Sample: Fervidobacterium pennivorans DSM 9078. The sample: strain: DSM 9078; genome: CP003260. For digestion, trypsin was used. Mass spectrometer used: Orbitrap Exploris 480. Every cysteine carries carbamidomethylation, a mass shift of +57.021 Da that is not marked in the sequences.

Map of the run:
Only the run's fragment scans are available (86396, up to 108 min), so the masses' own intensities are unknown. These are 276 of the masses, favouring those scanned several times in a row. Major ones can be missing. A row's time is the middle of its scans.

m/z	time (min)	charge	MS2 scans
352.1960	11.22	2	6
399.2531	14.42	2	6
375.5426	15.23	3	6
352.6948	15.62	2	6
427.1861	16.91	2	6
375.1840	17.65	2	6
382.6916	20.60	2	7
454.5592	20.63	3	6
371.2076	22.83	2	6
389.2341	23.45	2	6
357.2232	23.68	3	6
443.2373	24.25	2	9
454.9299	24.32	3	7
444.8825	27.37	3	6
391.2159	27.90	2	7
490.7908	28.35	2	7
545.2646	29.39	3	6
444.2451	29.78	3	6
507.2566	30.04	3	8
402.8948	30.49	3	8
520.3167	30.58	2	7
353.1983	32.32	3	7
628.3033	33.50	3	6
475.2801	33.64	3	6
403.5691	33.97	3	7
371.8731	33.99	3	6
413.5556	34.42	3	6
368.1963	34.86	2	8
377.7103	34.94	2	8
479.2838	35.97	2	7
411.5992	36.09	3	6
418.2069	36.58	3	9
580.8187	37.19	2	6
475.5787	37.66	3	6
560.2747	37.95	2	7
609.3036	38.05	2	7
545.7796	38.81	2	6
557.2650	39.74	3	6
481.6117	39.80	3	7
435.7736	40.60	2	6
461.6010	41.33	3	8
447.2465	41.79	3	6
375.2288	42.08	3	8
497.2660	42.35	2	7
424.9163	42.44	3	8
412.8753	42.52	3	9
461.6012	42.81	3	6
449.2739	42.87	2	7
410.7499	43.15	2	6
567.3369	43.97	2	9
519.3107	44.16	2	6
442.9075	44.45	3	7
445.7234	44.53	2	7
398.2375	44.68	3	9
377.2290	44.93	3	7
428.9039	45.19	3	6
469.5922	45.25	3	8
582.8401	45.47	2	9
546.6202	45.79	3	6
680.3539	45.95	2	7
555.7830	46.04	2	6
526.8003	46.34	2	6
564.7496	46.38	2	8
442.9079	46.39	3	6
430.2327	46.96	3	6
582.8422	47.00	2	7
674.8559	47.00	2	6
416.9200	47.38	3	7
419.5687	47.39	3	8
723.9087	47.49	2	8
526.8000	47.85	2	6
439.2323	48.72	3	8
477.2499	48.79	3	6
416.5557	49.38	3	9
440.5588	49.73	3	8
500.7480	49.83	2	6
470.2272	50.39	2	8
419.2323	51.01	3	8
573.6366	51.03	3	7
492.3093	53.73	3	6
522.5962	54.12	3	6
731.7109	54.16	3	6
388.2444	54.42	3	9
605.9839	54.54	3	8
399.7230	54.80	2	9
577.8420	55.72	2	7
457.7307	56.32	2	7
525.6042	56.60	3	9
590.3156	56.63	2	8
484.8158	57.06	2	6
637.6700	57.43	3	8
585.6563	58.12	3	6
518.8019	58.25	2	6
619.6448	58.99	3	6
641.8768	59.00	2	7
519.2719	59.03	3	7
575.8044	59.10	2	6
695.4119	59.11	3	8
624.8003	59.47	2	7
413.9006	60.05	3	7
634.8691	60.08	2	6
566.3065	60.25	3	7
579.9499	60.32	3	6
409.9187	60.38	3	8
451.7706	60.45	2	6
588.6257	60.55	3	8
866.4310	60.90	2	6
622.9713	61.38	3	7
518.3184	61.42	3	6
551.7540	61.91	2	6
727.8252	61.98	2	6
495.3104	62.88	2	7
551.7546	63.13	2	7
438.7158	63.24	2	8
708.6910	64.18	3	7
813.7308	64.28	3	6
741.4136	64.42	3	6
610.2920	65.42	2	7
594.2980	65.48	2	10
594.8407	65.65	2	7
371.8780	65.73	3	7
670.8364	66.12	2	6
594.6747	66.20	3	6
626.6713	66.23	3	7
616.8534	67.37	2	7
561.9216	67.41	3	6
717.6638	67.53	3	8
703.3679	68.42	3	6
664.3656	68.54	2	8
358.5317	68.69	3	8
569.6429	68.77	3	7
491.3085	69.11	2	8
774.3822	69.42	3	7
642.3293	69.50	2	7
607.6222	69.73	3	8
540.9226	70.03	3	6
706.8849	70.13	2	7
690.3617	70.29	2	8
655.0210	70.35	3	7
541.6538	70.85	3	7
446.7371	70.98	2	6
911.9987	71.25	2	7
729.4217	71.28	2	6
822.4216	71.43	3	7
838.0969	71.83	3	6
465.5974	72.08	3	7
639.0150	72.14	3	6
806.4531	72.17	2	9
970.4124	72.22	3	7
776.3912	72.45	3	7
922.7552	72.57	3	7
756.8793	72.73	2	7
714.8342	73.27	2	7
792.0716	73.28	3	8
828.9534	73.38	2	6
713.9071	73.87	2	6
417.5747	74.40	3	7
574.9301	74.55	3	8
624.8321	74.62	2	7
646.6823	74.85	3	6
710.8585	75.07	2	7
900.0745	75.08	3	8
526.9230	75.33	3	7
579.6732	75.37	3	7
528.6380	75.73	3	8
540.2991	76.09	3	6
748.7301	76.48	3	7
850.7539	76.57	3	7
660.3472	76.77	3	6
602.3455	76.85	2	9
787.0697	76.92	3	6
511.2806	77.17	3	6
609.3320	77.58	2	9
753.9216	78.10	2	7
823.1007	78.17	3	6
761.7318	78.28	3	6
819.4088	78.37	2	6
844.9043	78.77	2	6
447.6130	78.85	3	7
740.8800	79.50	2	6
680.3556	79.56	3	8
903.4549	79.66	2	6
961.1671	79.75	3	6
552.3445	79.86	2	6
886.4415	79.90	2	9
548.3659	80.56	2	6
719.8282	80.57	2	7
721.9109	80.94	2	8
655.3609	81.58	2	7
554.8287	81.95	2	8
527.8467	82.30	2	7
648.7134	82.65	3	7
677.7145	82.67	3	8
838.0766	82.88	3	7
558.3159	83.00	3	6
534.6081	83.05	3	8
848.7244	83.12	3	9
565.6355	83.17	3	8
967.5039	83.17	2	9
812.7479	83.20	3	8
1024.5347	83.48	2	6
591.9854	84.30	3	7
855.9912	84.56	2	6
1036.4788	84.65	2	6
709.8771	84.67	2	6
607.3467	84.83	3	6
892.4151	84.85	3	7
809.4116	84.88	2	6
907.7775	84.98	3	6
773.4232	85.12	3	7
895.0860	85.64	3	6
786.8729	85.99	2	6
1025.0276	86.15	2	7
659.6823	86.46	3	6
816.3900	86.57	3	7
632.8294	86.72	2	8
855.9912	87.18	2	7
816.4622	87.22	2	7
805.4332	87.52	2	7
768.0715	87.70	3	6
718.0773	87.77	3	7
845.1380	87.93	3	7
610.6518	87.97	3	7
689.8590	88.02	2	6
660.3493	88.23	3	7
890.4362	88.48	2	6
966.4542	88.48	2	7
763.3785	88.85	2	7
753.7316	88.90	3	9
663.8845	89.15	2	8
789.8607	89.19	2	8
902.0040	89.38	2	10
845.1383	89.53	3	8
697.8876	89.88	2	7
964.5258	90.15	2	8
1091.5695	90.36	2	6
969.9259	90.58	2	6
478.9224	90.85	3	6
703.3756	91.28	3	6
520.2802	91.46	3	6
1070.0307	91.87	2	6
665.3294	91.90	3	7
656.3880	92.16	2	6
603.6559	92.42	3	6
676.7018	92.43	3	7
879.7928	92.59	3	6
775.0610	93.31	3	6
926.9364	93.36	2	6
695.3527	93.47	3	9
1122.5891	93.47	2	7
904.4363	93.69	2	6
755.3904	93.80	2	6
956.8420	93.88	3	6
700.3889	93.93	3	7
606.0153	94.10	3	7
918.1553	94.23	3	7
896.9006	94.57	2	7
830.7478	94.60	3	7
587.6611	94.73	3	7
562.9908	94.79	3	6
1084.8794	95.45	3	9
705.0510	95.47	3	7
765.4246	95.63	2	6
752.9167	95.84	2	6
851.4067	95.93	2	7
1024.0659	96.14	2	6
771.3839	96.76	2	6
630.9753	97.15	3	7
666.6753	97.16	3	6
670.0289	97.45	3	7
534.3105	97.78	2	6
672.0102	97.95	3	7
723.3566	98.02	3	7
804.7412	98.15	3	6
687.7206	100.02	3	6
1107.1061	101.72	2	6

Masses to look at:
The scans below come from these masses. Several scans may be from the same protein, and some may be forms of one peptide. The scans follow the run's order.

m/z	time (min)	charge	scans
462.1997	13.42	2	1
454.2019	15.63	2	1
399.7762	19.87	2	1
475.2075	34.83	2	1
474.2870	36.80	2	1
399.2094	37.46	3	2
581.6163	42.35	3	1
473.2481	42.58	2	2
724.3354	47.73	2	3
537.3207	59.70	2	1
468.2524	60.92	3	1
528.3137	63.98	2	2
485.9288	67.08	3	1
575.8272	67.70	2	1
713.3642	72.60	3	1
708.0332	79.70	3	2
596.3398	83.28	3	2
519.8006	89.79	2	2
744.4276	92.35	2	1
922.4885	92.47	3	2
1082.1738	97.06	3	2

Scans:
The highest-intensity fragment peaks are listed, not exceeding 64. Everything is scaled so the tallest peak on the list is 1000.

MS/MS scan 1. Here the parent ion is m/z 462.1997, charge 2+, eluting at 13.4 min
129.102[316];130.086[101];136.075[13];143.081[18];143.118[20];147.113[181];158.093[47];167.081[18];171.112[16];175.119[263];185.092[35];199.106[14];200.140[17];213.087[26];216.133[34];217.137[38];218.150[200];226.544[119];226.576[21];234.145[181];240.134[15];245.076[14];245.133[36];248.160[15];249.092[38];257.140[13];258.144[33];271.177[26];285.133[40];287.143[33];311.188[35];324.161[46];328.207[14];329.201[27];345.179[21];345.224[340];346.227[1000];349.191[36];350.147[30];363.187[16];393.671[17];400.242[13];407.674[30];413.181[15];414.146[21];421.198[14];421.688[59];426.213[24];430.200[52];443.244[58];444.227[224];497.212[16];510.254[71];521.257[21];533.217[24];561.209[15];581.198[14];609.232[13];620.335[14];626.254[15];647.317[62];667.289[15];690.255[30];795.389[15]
Peak identities: 147.11 is y1, 234.15 is y2, 363.19 is y3, 510.25 is y4, 647.32 is y5, 324.16 is y5++, 414.15 is b3, 561.21 is b4, 690.26 is b5, 129.10 is y1-H2O, 130.09 is y1-NH3, 216.13 is y2-H2O, 345.18 is y3-H2O, 213.09 is b2-CH4SO, 350.15 is b3-CH4SO, 497.21 is b4-CH4SO, 626.25 is b5-CH4SO, 249.09 is a2, 533.22 is a4, 430.20 is prec-CH4SO++
ID: M[Oxidation]EHFESK
Estimated probability: 99%
Also possible: none

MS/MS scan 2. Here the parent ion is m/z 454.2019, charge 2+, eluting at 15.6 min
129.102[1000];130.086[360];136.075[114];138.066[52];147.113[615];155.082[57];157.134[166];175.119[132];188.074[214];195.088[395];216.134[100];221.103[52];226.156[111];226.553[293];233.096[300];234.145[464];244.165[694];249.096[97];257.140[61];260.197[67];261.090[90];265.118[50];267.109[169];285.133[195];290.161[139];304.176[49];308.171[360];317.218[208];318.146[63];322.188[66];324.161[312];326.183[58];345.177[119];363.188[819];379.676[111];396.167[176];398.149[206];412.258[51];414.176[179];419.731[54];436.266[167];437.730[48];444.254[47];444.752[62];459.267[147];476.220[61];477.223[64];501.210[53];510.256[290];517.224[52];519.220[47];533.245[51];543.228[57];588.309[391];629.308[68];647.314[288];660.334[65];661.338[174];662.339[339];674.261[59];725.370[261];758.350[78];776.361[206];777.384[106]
Compared with scan 1, this peptide measures about 16.00 Da lighter. Shared peaks include that scan's y1, y2, y3, y4, y5 and y5++. Shifted by that mass: scan 1's b3 to 398.15, b5 to 674.26.
Peak identities: 147.11 is y1, 234.15 is y2, 363.19 is y3, 510.26 is y4, 647.31 is y5, 324.16 is y5++, 776.36 is y6, 261.09 is b2, 398.15 is b3, 674.26 is b5, 129.10 is y1-H2O, 130.09 is y1-NH3, 216.13 is y2-H2O, 345.18 is y3-H2O, 629.31 is y5-H2O, 758.35 is y6-H2O, 379.68 is y6-H2O++, 233.10 is a2, 396.17 is internal EHF-H2O, 414.18 is internal EHF, 501.21 is internal HFES
ID: MEHFESK
Estimated probability: 99%
Also possible: none

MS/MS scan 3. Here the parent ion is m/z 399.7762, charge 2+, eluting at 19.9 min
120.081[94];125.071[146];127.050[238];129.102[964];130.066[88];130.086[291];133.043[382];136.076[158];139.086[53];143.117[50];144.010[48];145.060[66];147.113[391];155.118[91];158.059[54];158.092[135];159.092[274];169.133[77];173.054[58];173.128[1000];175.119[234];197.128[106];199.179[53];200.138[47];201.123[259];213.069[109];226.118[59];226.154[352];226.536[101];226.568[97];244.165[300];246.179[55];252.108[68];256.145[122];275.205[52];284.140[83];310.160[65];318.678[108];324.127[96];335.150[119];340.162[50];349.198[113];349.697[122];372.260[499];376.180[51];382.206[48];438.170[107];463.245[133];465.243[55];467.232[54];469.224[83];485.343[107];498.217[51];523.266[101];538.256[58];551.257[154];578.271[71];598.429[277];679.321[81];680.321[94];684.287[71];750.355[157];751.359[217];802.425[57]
Peak identities: 147.11 is y1, 275.21 is y2, 372.26 is y3, 485.34 is y4, 598.43 is y5, 201.12 is b2, 129.10 is y1-H2O, 130.09 is y1-NH3, 173.13 is a2
ID: TVILPKK
Estimated probability: 55%
Also possible: TVLLKPK (prob. 30%); other (prob. 15%)

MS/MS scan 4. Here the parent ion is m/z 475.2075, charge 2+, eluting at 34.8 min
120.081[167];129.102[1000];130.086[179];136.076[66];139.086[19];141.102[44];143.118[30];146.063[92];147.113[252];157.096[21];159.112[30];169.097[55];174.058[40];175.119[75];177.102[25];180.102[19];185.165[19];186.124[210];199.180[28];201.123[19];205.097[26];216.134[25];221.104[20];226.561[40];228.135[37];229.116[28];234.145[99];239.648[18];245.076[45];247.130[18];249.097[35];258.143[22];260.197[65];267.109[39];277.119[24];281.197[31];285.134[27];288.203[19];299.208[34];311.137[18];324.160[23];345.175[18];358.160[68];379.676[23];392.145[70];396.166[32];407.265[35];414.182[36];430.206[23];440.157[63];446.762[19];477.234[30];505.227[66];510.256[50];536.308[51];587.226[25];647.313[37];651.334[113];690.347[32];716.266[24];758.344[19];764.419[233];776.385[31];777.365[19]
Compared with scan 2, this peptide measures about 42.01 Da heavier. Recurring here: scan 2's y1, y2, y4, y5 and y5++. Moved by the same mass: that scan's b3 to 440.16, b5 to 716.27.
Peak identities: 147.11 is y1, 234.15 is y2, 510.26 is y4, 647.31 is y5, 324.16 is y5++, 174.06 is b1, 440.16 is b3, 587.23 is b4, 716.27 is b5, 129.10 is y1-H2O, 130.09 is y1-NH3, 216.13 is y2-H2O, 345.18 is y3-H2O, 758.34 is y6-H2O, 379.68 is y6-H2O++, 146.06 is a1, 120.08 is imm(F)
ID: [Acetyl]-MEHFESK
Estimated probability: 99%
Also possible: none
Probable second peptide in the scan: GKIDEFIK/2 at m/z 475.27, with 186.12 is b2, 260.20 is y2, 299.21 is b3, 407.27 is y3, 536.31 is y4, 651.33 is y5, 690.35 is b6, 764.42 is y6

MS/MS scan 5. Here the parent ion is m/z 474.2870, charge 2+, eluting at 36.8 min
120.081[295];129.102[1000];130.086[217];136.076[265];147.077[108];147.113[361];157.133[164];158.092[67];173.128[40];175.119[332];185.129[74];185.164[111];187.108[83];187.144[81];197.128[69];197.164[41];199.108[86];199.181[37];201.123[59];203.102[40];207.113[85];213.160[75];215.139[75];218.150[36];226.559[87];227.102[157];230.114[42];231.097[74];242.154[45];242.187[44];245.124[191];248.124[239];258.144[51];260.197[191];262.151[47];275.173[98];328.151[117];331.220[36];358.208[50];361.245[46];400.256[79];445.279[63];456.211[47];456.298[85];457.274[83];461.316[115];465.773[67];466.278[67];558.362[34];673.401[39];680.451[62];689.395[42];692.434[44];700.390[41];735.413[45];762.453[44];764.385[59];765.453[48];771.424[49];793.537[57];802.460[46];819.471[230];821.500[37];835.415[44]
Peak identities: 147.11 is y1, 218.15 is y2, 275.17 is y3, 445.28 is y5, 558.36 is y6, 762.45 is y8, 819.47 is y9, 673.40 is b7, 129.10 is y1-H2O, 130.09 is y1-NH3, 201.12 is y2-NH3, 258.14 is y3-NH3, 465.77 is prec-NH3++, 120.08 is imm(F), 466.28 is prec-NH3++ 13C
ID: KGGFLGIGAK
Estimated probability: 99%
Also possible: none

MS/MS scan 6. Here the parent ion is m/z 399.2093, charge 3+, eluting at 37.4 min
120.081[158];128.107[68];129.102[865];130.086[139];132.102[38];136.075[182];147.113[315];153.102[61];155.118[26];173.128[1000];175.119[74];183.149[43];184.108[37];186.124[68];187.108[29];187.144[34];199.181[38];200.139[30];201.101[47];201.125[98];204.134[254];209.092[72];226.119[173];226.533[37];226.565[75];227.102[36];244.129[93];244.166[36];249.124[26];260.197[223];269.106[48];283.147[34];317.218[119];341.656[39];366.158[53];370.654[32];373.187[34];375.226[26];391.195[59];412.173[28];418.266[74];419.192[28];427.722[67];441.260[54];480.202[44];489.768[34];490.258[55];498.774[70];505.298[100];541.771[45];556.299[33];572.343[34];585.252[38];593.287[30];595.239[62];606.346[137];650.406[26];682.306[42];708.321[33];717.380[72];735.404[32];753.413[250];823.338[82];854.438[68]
Peak identities: 147.11 is y1, 260.20 is y2, 375.23 is y3, 490.26 is y4, 717.38 is y6, 854.44 is y7, 427.72 is y7++, 541.77 is y9++, 593.29 is b5, 129.10 is y1-H2O, 130.09 is y1-NH3, 183.15 is a2
ID: LPMHNIDDIK
Estimated probability: 99%
Also possible: none
Probable second peptide in the scan: SIDKFTSTLGK/3 at m/z 399.56, with 201.13 is b2, 204.13 is y2, 317.22 is y3, 418.27 is y4, 505.30 is y5, 606.35 is y6, 753.41 is y7

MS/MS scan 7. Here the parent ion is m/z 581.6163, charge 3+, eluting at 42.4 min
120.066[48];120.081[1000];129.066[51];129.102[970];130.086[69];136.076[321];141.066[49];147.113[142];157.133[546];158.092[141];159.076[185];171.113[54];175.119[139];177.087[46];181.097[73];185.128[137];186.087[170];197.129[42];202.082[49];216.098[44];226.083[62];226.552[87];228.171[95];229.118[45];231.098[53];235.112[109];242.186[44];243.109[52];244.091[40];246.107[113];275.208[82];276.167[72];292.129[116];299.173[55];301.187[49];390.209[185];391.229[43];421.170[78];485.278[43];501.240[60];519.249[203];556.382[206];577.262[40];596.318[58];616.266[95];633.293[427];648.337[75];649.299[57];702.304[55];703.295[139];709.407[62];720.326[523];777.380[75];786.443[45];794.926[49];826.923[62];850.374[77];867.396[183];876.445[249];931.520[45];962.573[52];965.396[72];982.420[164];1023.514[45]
Peak identities: 175.12 is y1, 276.17 is y2, 390.21 is y3, 519.25 is y4, 633.29 is y5, 720.33 is y6, 867.40 is y7, 982.42 is y8, 228.17 is b2, 391.23 is b3, 648.34 is b5, 876.45 is b7, 1023.51 is b8, 158.09 is y1-NH3, 501.24 is y4-H2O, 616.27 is y5-NH3, 703.30 is y6-NH3, 850.37 is y7-NH3, 965.40 is y8-NH3, 202.08 is internal SN, 216.10 is internal NT, 226.08 is internal NE-H2O, 229.12 is internal LD, 244.09 is internal NE, 292.13 is internal YQ, 421.17 is internal YQE, 120.08 is imm(F), 136.08 is imm(Y)
ID: VKYQELDFSNENTR
Estimated probability: 98%
Also possible: none

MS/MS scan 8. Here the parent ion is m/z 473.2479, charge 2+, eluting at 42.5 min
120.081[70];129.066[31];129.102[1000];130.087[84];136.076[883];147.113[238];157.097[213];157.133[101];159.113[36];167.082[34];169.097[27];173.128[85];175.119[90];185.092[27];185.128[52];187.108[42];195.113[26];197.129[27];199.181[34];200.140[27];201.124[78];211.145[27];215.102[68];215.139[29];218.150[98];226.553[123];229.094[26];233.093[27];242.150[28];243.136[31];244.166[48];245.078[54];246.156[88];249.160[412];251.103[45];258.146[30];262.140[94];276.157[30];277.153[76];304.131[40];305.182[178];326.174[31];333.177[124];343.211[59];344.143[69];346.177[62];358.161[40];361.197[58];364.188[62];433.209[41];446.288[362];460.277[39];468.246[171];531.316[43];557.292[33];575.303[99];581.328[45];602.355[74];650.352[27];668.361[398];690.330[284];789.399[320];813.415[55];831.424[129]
Peak identities: 147.11 is y1, 262.14 is y2, 333.18 is y3, 575.30 is y5, 690.33 is y6, 789.40 is y7, 157.10 is b2, 130.09 is y1-NH3, 557.29 is y5-H2O, 129.10 is a2, 344.14 is internal VDE, 358.16 is internal DEL
ID: GVVDELADK
Estimated probability: 99%
Also possible: none
Probable second peptide in the scan: LYSIYSAK/2 at m/z 472.76, with 218.15 is y2, 277.15 is b2, 305.18 is y3, 364.19 is b3, 468.25 is y4, 581.33 is y5, 668.36 is y6, 831.42 is y7

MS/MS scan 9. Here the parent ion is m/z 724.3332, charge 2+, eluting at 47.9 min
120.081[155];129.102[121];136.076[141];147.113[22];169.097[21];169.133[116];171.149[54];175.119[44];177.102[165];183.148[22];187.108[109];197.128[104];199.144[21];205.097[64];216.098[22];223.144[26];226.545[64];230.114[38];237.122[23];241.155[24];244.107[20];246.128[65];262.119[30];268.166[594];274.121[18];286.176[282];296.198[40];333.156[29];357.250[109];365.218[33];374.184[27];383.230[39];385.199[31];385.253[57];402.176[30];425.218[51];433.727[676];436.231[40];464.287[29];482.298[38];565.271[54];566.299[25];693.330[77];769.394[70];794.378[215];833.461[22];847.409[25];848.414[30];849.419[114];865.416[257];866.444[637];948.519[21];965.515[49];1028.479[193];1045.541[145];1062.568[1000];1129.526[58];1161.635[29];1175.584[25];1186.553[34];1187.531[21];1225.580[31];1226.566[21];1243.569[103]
Peak identities: 175.12 is y1, 436.23 is y3, 565.27 is y4, 693.33 is y5, 794.38 is y6, 865.42 is y7, 1028.48 is y8, 1129.53 is y9, 1186.55 is y10, 1243.57 is y11, 205.10 is b2, 262.12 is b3, 847.41 is y7-H2O, 244.11 is b3-H2O, 402.18 is b5-H2O, 177.10 is a2, 216.10 is internal GGT, 120.08 is imm(F), 136.08 is imm(Y)
ID: GFGGTYATQENFR
Estimated probability: 99%
Also possible: none

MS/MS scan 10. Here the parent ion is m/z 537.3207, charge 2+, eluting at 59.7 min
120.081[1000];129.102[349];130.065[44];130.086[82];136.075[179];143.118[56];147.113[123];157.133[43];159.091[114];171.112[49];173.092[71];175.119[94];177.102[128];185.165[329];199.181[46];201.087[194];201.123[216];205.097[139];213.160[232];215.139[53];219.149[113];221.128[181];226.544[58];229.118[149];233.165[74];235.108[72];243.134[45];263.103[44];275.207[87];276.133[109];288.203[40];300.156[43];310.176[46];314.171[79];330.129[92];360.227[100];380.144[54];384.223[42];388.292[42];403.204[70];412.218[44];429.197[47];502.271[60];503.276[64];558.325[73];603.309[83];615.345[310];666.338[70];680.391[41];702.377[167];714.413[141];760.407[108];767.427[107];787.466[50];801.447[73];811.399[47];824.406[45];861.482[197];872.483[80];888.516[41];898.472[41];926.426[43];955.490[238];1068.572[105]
Peak identities: 147.11 is y1, 558.33 is y6, 615.35 is y7, 861.48 is y9, 213.16 is b2, 360.23 is b3, 714.41 is b7, 129.10 is y1-H2O, 130.09 is y1-NH3, 185.17 is a2, 412.22 is internal PTGVG, 120.08 is imm(F)
ID: VLFVGPTGVGK
Estimated probability: 99%
Also possible: none

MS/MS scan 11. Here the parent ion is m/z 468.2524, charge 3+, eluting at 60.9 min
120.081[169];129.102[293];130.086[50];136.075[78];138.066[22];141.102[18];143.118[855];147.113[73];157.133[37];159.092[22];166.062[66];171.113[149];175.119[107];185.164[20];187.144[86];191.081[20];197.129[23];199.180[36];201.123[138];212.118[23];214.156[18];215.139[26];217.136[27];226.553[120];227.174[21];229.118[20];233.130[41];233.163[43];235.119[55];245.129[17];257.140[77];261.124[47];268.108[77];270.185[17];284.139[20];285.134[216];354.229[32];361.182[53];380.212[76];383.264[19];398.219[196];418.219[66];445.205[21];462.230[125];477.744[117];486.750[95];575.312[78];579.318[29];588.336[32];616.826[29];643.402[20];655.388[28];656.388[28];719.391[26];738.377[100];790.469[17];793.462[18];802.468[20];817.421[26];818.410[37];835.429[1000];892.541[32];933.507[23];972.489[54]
Peak identities: 175.12 is y1, 361.18 is y3, 462.23 is y4, 575.31 is y5, 738.38 is y6, 835.43 is y7, 418.22 is y7++, 972.49 is y8, 486.75 is y8++, 616.83 is y10++, 171.11 is b2, 445.21 is y4-NH3, 817.42 is y7-H2O, 818.41 is y7-NH3, 477.74 is y8-H2O++, 143.12 is a2, 187.14 is internal IT-CO, 197.13 is internal IT-H2O, 199.18 is internal LL-CO, 215.14 is internal IT, 227.17 is internal LL, 233.13 is internal PY-CO, 235.12 is internal HP, 257.14 is internal FH-CO, 261.12 is internal PY, 285.13 is internal FH, 398.22 is internal LFH, 120.08 is imm(F), 136.08 is imm(Y)
ID: GLLFHPYITGER
Estimated probability: 99%
Also possible: none

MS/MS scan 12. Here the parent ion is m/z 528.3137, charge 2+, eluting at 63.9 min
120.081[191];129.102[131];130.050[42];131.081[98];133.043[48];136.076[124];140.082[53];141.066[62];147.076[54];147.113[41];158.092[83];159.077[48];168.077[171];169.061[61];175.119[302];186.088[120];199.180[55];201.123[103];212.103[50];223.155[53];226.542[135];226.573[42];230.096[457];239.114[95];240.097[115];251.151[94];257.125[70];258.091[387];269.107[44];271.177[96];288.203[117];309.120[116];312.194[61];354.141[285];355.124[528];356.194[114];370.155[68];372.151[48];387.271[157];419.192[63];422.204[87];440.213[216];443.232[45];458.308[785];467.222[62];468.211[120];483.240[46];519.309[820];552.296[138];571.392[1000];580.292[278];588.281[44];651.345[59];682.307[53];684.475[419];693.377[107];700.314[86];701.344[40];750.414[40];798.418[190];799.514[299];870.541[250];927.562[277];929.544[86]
Peak identities: 175.12 is y1, 288.20 is y2, 387.27 is y3, 458.31 is y4, 571.39 is y5, 684.48 is y6, 870.54 is y8, 927.56 is y9, 186.09 is b2, 257.13 is b3, 372.15 is b4, 271.18 is y2-NH3, 168.08 is b2-H2O, 169.06 is b2-NH3, 239.11 is b3-H2O, 240.10 is b3-NH3, 354.14 is b4-H2O, 355.12 is b4-NH3, 467.22 is b5-H2O, 468.21 is b5-NH3, 651.35 is b7-H2O, 750.41 is b8-H2O, 158.09 is a2, 519.31 is prec-H2O++
ID: QGADIIAVIR
Estimated probability: 99%
Also possible: none

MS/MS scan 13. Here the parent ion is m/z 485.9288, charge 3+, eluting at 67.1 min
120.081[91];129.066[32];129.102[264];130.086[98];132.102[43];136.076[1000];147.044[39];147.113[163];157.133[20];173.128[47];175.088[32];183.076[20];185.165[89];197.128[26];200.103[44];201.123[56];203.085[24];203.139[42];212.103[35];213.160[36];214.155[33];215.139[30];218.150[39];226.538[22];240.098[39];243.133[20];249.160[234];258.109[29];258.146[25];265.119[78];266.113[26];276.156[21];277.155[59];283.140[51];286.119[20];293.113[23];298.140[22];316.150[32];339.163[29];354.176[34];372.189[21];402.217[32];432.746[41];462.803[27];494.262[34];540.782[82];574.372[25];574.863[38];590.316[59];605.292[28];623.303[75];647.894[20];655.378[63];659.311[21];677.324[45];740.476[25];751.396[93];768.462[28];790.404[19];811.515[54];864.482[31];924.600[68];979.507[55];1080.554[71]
Peak identities: 147.11 is y1, 276.16 is y2, 494.26 is y4, 623.30 is y5, 751.40 is y6, 864.48 is y7, 432.75 is y7++, 979.51 is y8, 1080.55 is y9, 540.78 is y9++, 590.32 is y10++, 277.16 is b2, 129.10 is y1-H2O, 130.09 is y1-NH3, 258.15 is y2-H2O, 605.29 is y5-H2O, 249.16 is a2, 173.13 is internal VT-CO, 185.17 is internal LV-CO, 201.12 is internal VT, 213.16 is internal LV, 298.14 is internal VTD-H2O, 316.15 is internal VTD, 120.08 is imm(F), 136.08 is imm(Y)
ID: YLVTDIKEAFEK
Estimated probability: 99%
Also possible: none

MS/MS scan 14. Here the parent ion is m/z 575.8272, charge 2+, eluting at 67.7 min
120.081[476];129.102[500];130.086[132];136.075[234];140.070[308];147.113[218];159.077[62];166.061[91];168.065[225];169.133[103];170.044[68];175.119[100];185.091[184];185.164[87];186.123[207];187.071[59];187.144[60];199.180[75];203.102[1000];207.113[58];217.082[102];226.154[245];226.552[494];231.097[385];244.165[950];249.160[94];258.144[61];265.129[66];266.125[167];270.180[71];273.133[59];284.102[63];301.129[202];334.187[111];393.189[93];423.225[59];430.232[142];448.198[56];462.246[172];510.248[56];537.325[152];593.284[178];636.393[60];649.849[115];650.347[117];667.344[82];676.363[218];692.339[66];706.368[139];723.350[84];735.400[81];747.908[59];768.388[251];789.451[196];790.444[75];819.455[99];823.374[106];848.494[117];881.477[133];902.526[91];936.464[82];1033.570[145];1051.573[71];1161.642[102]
Peak identities: 175.12 is y1, 667.34 is y5, 768.39 is y6, 881.48 is y7, 1051.57 is y9, 270.18 is b3, 1033.57 is y9-H2O, 129.10 is a2, 136.08 is imm(Y)
ID: VGIITLDTYR
Estimated probability: 90%
Also possible: none
Probable second peptide in the scan: TEPVHQMIIVFGEPK/3 at m/z 575.64, with 147.11 is y1, 231.10 is b2, 244.17 is y2, 430.23 is y4, 676.36 is y6, 692.34 is b6, 789.45 is y7, 823.37 is b7, 936.46 is b8

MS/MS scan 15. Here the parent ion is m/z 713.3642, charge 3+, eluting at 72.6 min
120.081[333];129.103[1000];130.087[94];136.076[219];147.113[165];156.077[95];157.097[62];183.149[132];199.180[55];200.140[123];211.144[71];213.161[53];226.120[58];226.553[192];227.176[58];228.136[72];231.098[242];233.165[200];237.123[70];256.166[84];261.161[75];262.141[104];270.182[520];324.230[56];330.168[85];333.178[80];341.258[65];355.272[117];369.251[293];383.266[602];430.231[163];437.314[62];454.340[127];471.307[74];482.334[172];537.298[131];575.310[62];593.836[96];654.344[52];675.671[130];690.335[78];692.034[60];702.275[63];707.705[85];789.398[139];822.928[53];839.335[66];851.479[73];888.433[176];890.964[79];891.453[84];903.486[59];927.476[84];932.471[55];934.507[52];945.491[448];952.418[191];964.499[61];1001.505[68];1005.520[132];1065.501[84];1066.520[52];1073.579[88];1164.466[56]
Against scan 8, the neutral mass is about 1192.59 Da heavier. Recurring here: that scan's y1, y2, y3, y5, y6 and y7.
Peak identities: 147.11 is y1, 262.14 is y2, 333.18 is y3, 575.31 is y5, 690.34 is y6, 789.40 is y7, 945.49 is y9, 1073.58 is y10, 537.30 is y10++, 593.84 is y11++, 890.96 is y16++, 675.67 is y18+++, 211.14 is b2, 952.42 is b8, 1065.50 is b9, 129.10 is y1-H2O, 130.09 is y1-NH3, 927.48 is y9-H2O, 1001.51 is b9-CH4SO, 183.15 is a2, 692.03 is prec-CH4SO+++, 256.17 is internal GVV
ID: LPM[Oxidation]HNIDDIKGVVDELADK
Estimated probability: 99%
Also possible: none

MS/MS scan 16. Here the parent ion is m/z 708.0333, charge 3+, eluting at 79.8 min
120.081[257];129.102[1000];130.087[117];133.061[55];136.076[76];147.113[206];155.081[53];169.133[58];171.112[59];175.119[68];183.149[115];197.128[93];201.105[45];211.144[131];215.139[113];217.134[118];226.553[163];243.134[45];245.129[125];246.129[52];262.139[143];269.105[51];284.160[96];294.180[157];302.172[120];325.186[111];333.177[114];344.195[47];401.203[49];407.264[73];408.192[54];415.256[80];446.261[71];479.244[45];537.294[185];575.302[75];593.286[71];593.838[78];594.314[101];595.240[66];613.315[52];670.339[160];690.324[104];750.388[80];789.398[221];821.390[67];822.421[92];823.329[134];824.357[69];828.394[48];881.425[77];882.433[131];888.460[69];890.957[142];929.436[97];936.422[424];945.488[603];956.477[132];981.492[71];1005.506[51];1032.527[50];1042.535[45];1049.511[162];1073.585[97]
Compared with scan 15, this peptide measures about 15.99 Da lighter. Shared peaks include scan 15's y5, y6, y7, y9, y10, y10++, y11++ and y16++. Moved by the same mass, divided by the ion's charge: scan 15's b8 to 936.42, b9 to 1049.51, y18+++ to 670.34.
Peak identities: 147.11 is y1, 262.14 is y2, 333.18 is y3, 446.26 is y4, 575.30 is y5, 690.32 is y6, 789.40 is y7, 888.46 is y8, 945.49 is y9, 1073.59 is y10, 537.29 is y10++, 593.84 is y11++, 822.42 is y15++, 890.96 is y16++, 956.48 is y17++, 670.34 is y18+++, 211.14 is b2, 479.24 is b4, 593.29 is b5, 821.39 is b7, 936.42 is b8, 1049.51 is b9, 129.10 is y1-H2O, 130.09 is y1-NH3, 183.15 is a2, 215.14 is internal EL-CO, 243.13 is internal EL, 269.11 is internal MH
ID: LPMHNIDDIKGVVDELADK
Estimated probability: 99%
Also possible: none

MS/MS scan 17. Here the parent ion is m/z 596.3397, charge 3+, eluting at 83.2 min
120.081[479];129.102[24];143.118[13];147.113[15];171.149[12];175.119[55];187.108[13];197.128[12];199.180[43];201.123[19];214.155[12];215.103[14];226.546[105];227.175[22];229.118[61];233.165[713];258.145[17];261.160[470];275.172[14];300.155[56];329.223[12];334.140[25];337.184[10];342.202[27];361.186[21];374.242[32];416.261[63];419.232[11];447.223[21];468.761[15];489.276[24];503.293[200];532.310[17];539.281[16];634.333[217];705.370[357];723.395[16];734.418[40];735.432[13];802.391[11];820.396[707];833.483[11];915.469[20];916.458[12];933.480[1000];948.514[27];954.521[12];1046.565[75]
Peak identities: 147.11 is y1, 275.17 is y2, 374.24 is y3, 261.16 is y4++, 734.42 is y6, 833.48 is y7, 948.51 is y8, 954.52 is b9, 129.10 is y1-H2O, 258.15 is y2-NH3, 539.28 is b5-NH3, 723.40 is b7-NH3, 468.76 is b9-H2O++, 214.16 is a2, 300.16 is internal DIA, 361.19 is internal VNF, 120.08 is imm(F)
ID: QLAKDIAVDVVNFVQK
Estimated probability: 90%
Also possible: none

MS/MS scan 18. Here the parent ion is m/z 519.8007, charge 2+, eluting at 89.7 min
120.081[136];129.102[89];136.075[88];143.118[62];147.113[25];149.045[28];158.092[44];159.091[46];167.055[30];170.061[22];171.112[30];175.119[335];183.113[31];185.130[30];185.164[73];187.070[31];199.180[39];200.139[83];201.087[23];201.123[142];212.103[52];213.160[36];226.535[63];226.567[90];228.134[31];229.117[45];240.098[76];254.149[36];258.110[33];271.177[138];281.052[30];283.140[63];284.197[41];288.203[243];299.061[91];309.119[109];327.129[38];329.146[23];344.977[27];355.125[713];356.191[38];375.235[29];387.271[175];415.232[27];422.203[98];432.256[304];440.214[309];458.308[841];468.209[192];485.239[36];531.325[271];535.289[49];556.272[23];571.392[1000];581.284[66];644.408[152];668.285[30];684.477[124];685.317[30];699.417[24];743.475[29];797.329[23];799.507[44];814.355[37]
Against scan 12, this peptide measures about 17.03 Da lighter. Recurring here: that scan's y1, y2, y3, y4, y5 and y6. Moved by the same mass: scan 12's b3 to 240.10, b4 to 355.13.
Peak identities: 175.12 is y1, 288.20 is y2, 387.27 is y3, 458.31 is y4, 571.39 is y5, 684.48 is y6, 799.51 is y7, 240.10 is b3, 355.13 is b4, 468.21 is b5, 158.09 is y1-NH3, 271.18 is y2-NH3, 212.10 is a3, 327.13 is a4, 440.21 is a5, 143.12 is internal AV-CO, 171.11 is internal AV, 185.13 is internal IA, 185.16 is internal VI-CO, 187.07 is internal AD, 201.12 is internal DI-CO, 213.16 is internal VI, 229.12 is internal DI, 284.20 is internal IAV
ID: [Gln->pyro-Glu]-QGADIIAVIR
Estimated probability: 99%
Also possible: none
Probable second peptide in the scan: NLQEAEEVLVGSLR/3 at m/z 519.61, with 228.13 is b2, 356.19 is b3, 375.24 is y3, 432.26 is y4, 485.24 is b4, 531.33 is y5, 556.27 is b5, 644.41 is y6, 685.32 is b6, 743.48 is y7, 814.36 is b7

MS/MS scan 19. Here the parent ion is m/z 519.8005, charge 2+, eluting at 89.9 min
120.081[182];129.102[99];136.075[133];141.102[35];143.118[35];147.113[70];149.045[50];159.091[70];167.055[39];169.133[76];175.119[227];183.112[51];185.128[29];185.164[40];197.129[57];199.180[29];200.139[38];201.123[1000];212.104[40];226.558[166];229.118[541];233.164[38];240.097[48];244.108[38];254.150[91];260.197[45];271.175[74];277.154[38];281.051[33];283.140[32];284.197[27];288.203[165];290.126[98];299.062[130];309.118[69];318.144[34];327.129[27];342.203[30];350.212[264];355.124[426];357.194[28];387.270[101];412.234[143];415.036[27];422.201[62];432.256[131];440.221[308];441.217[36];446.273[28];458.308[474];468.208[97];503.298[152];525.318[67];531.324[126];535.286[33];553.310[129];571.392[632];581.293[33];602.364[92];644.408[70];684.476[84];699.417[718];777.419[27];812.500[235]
Same precursor as scan 18 and at about the same time. Recurring here: scan 18's b4, b5, y1, y2, y3, y4, y5 and y6.
Peak identities: 175.12 is y1, 288.20 is y2, 387.27 is y3, 458.31 is y4, 571.39 is y5, 684.48 is y6, 240.10 is b3, 355.12 is b4, 468.21 is b5, 581.29 is b6, 271.18 is y2-NH3, 212.10 is a3, 327.13 is a4, 284.20 is internal IAV, 342.20 is internal DII
ID: [Gln->pyro-Glu]-QGADIIAVIR
Estimated probability: 99%
Also possible: none

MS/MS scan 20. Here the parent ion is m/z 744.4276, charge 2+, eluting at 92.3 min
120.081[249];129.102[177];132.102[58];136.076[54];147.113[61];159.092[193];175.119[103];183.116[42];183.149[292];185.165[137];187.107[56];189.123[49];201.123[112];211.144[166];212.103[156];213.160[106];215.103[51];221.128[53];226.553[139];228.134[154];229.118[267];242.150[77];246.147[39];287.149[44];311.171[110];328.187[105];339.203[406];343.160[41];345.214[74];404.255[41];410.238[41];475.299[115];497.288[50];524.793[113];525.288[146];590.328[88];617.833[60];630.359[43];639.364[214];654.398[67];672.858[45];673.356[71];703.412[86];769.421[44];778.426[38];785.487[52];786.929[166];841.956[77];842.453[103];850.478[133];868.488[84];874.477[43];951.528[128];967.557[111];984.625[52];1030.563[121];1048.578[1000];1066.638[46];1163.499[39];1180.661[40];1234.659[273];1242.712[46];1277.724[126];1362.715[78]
Peak identities: 147.11 is y1, 404.26 is y3, 654.40 is y5, 769.42 is y6, 868.49 is y7, 967.56 is y8, 1180.66 is y10, 1277.72 is y11, 639.36 is y11++, 211.14 is b2, 129.10 is y1-H2O, 850.48 is y7-H2O, 630.36 is y11-H2O++, 183.15 is a2
ID: PLPNVVVDHLKEK
Estimated probability: 90%
Also possible: none

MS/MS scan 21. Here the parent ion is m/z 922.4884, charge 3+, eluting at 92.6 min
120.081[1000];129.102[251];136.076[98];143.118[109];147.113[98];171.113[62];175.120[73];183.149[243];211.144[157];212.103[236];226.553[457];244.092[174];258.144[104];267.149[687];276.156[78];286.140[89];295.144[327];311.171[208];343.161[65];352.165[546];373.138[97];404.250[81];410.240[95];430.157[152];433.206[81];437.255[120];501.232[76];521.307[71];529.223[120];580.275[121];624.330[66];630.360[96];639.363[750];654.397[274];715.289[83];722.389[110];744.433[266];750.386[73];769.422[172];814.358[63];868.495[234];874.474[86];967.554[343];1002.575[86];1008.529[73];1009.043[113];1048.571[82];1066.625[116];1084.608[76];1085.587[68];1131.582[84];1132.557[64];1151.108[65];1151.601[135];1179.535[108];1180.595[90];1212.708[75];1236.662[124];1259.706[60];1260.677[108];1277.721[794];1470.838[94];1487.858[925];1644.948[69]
Compared with scan 20, the neutral mass is about 1277.60 Da heavier. The peaks in common include that scan's y1, y3, y5, y6, y7, y8, y11 and y11++.
Peak identities: 147.11 is y1, 276.16 is y2, 404.25 is y3, 654.40 is y5, 769.42 is y6, 868.50 is y7, 967.55 is y8, 1066.63 is y9, 1277.72 is y11, 639.36 is y11++, 1487.86 is y13, 744.43 is y13++, 1008.53 is y18++, 1151.11 is y21++, 295.14 is b2, 352.17 is b3, 580.28 is b5, 750.39 is b7, 1179.54 is b11, 129.10 is y1-H2O, 258.14 is y2-H2O, 1259.71 is y11-H2O, 1260.68 is y11-NH3, 630.36 is y11-H2O++, 1470.84 is y13-NH3, 1236.66 is b23-H2O++, 267.15 is a2, 722.39 is a7, 143.12 is internal GI-CO, 171.11 is internal GI, 183.15 is internal PL-CO, 211.14 is internal PL, 212.10 is internal PN, 244.09 is internal NE, 286.14 is internal GID, 311.17 is internal PNV, 343.16 is internal GIDG, 373.14 is internal NEE, 410.24 is internal PNVV, 430.16 is internal NEEG, 433.21 is internal FGID, 521.31 is internal PLPNV, 120.08 is imm(F), 1151.60 is y21++ 13C
ID: FFGIDGINEEGVPLPNVVVDHLKEK
Estimated probability: 99%
Also possible: none

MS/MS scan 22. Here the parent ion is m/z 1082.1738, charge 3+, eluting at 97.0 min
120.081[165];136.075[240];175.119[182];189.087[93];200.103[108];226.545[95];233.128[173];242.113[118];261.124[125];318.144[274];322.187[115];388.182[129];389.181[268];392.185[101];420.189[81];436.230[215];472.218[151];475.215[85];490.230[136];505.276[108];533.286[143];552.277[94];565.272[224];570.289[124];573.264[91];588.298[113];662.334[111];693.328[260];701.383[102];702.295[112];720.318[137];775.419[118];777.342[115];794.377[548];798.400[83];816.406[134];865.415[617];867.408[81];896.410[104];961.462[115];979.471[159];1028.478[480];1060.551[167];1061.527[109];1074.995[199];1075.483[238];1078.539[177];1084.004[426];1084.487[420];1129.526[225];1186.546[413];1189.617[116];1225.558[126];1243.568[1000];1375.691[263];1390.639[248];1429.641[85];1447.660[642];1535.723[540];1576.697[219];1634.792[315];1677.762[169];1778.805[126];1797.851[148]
Against scan 9, the neutral mass is about 1796.85 Da heavier. The peaks in common include that scan's y4, y5, y6, y7, y8, y9, y10 and y11.
Peak identities: 175.12 is y1, 322.19 is y2, 436.23 is y3, 565.27 is y4, 693.33 is y5, 794.38 is y6, 865.42 is y7, 1028.48 is y8, 1129.53 is y9, 1186.55 is y10, 1243.57 is y11, 1390.64 is y12, 1447.66 is y13, 1576.70 is y14, 1677.76 is y15, 1778.81 is y16, 189.09 is b2, 388.18 is b4, 475.22 is b5, 588.30 is b6, 701.38 is b7, 816.41 is b8, 979.47 is b9, 1078.54 is b10, 1797.85 is b17, 389.18 is y6-NH3++, 1225.56 is y11-H2O, 1429.64 is y13-H2O, 1075.48 is y20-NH3++, 242.11 is b3-H2O, 570.29 is b6-H2O, 798.40 is b8-H2O, 961.46 is b9-H2O, 200.10 is internal AQ, 233.13 is internal PY-CO, 261.12 is internal PY, 318.14 is internal PYG, 490.23 is internal PYGAT, 120.08 is imm(F), 136.08 is imm(Y)
ID: STAQSLLDYVPYGATTEGFGGTYATQENFR
Estimated probability: 99%
Also possible: none

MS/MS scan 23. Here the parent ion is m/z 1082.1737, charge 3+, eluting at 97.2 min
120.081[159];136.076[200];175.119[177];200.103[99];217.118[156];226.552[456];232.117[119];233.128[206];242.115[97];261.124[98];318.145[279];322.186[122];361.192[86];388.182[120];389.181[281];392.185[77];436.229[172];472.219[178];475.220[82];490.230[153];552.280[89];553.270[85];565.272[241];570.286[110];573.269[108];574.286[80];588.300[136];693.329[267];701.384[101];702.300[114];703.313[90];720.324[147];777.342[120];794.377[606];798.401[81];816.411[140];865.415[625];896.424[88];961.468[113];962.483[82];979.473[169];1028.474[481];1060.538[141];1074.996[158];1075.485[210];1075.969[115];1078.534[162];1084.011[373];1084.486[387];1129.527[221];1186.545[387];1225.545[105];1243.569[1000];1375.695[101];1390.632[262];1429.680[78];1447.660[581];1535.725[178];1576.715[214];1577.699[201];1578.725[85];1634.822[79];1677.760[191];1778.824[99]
The same precursor as scan 22 and at about the same time. Recurring here: scan 22's y9, y10, y11, y12, y13, y14, y15 and y16.
Peak identities: 175.12 is y1, 322.19 is y2, 436.23 is y3, 565.27 is y4, 693.33 is y5, 794.38 is y6, 865.42 is y7, 1028.47 is y8, 1129.53 is y9, 1186.55 is y10, 1243.57 is y11, 1390.63 is y12, 1447.66 is y13, 1576.72 is y14, 1677.76 is y15, 1778.82 is y16, 388.18 is b4, 475.22 is b5, 588.30 is b6, 701.38 is b7, 816.41 is b8, 979.47 is b9, 1078.53 is b10, 777.34 is y6-NH3, 389.18 is y6-NH3++, 1225.55 is y11-H2O, 1075.00 is y20-H2O++, 1075.49 is y20-NH3++, 242.12 is b3-H2O, 570.29 is b6-H2O, 798.40 is b8-H2O, 961.47 is b9-H2O, 1060.54 is b10-H2O, 200.10 is internal AQ, 233.13 is internal PY-CO, 261.12 is internal PY, 318.15 is internal PYG, 490.23 is internal PYGAT, 120.08 is imm(F), 136.08 is imm(Y)
ID: STAQSLLDYVPYGATTEGFGGTYATQENFR
Estimated probability: 99%
Also possible: none

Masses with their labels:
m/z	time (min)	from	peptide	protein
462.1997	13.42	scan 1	M[Oxidation]EHFESK	D-Lysine 5,6-aminomutase alpha subunit (H9UAZ0)
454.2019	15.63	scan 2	MEHFESK	D-Lysine 5,6-aminomutase alpha subunit (H9UAZ0)
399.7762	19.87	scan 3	TVILPKK (uncertain)	-
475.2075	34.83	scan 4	[Acetyl]-MEHFESK	D-Lysine 5,6-aminomutase alpha subunit (H9UAZ0)
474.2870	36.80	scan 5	KGGFLGIGAK	Flagellar biosynthesis protein FlhF (U3GJI6)
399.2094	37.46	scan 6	LPMHNIDDIK	D-Lysine 5,6-aminomutase alpha subunit (H9UAZ0)
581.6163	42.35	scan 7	VKYQELDFSNENTR	Flagellar biosynthesis protein FlhF (U3GJI6)
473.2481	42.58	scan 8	GVVDELADK	D-Lysine 5,6-aminomutase alpha subunit (H9UAZ0)
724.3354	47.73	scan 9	GFGGTYATQENFR	D-Lysine 5,6-aminomutase alpha subunit (H9UAZ0)
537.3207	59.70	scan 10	VLFVGPTGVGK	Flagellar biosynthesis protein FlhF (U3GJI6)
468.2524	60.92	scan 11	GLLFHPYITGER	Pentulose/hexulose kinase (H9U9U6)
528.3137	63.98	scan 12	QGADIIAVIR	D-Lysine 5,6-aminomutase alpha subunit (H9UAZ0)
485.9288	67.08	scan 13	YLVTDIKEAFEK	Flagellar biosynthesis protein FlhF (U3GJI6)
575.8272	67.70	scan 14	VGIITLDTYR	Flagellar biosynthesis protein FlhF (U3GJI6)
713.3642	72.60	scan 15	LPM[Oxidation]HNIDDIKGVVDELADK	D-Lysine 5,6-aminomutase alpha subunit (H9UAZ0)
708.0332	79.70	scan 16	LPMHNIDDIKGVVDELADK	D-Lysine 5,6-aminomutase alpha subunit (H9UAZ0)
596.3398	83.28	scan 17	QLAKDIAVDVVNFVQK	D-Lysine 5,6-aminomutase alpha subunit (H9UAZ0)
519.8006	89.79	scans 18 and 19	[Gln->pyro-Glu]-QGADIIAVIR	D-Lysine 5,6-aminomutase alpha subunit (H9UAZ0)
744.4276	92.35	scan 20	PLPNVVVDHLKEK	D-Lysine 5,6-aminomutase alpha subunit (H9UAZ0)
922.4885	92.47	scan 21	FFGIDGINEEGVPLPNVVVDHLKEK	D-Lysine 5,6-aminomutase alpha subunit (H9UAZ0)
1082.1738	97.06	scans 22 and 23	STAQSLLDYVPYGATTEGFGGTYATQENFR	D-Lysine 5,6-aminomutase alpha subunit (H9UAZ0)

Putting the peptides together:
- Scans 1, 2, 4, 6, 8, 9, 12, 15, 16, 17, 18, 19, 20, 21, 22 and 23: 10 peptides of D-Lysine 5,6-aminomutase alpha subunit (Ferpe_0545, H9UAZ0). These scans cover residues 1-7, 20-35, 48-72, 111-129 and 178-217 of its 523 residues.
- Scans 5, 7, 10, 13 and 14: 5 peptides of Flagellar biosynthesis protein FlhF (Ferpe_0176, U3GJI6). These scans cover residues 6-17, 36-45, 139-152, 174-184 and 203-212 of its 372 residues.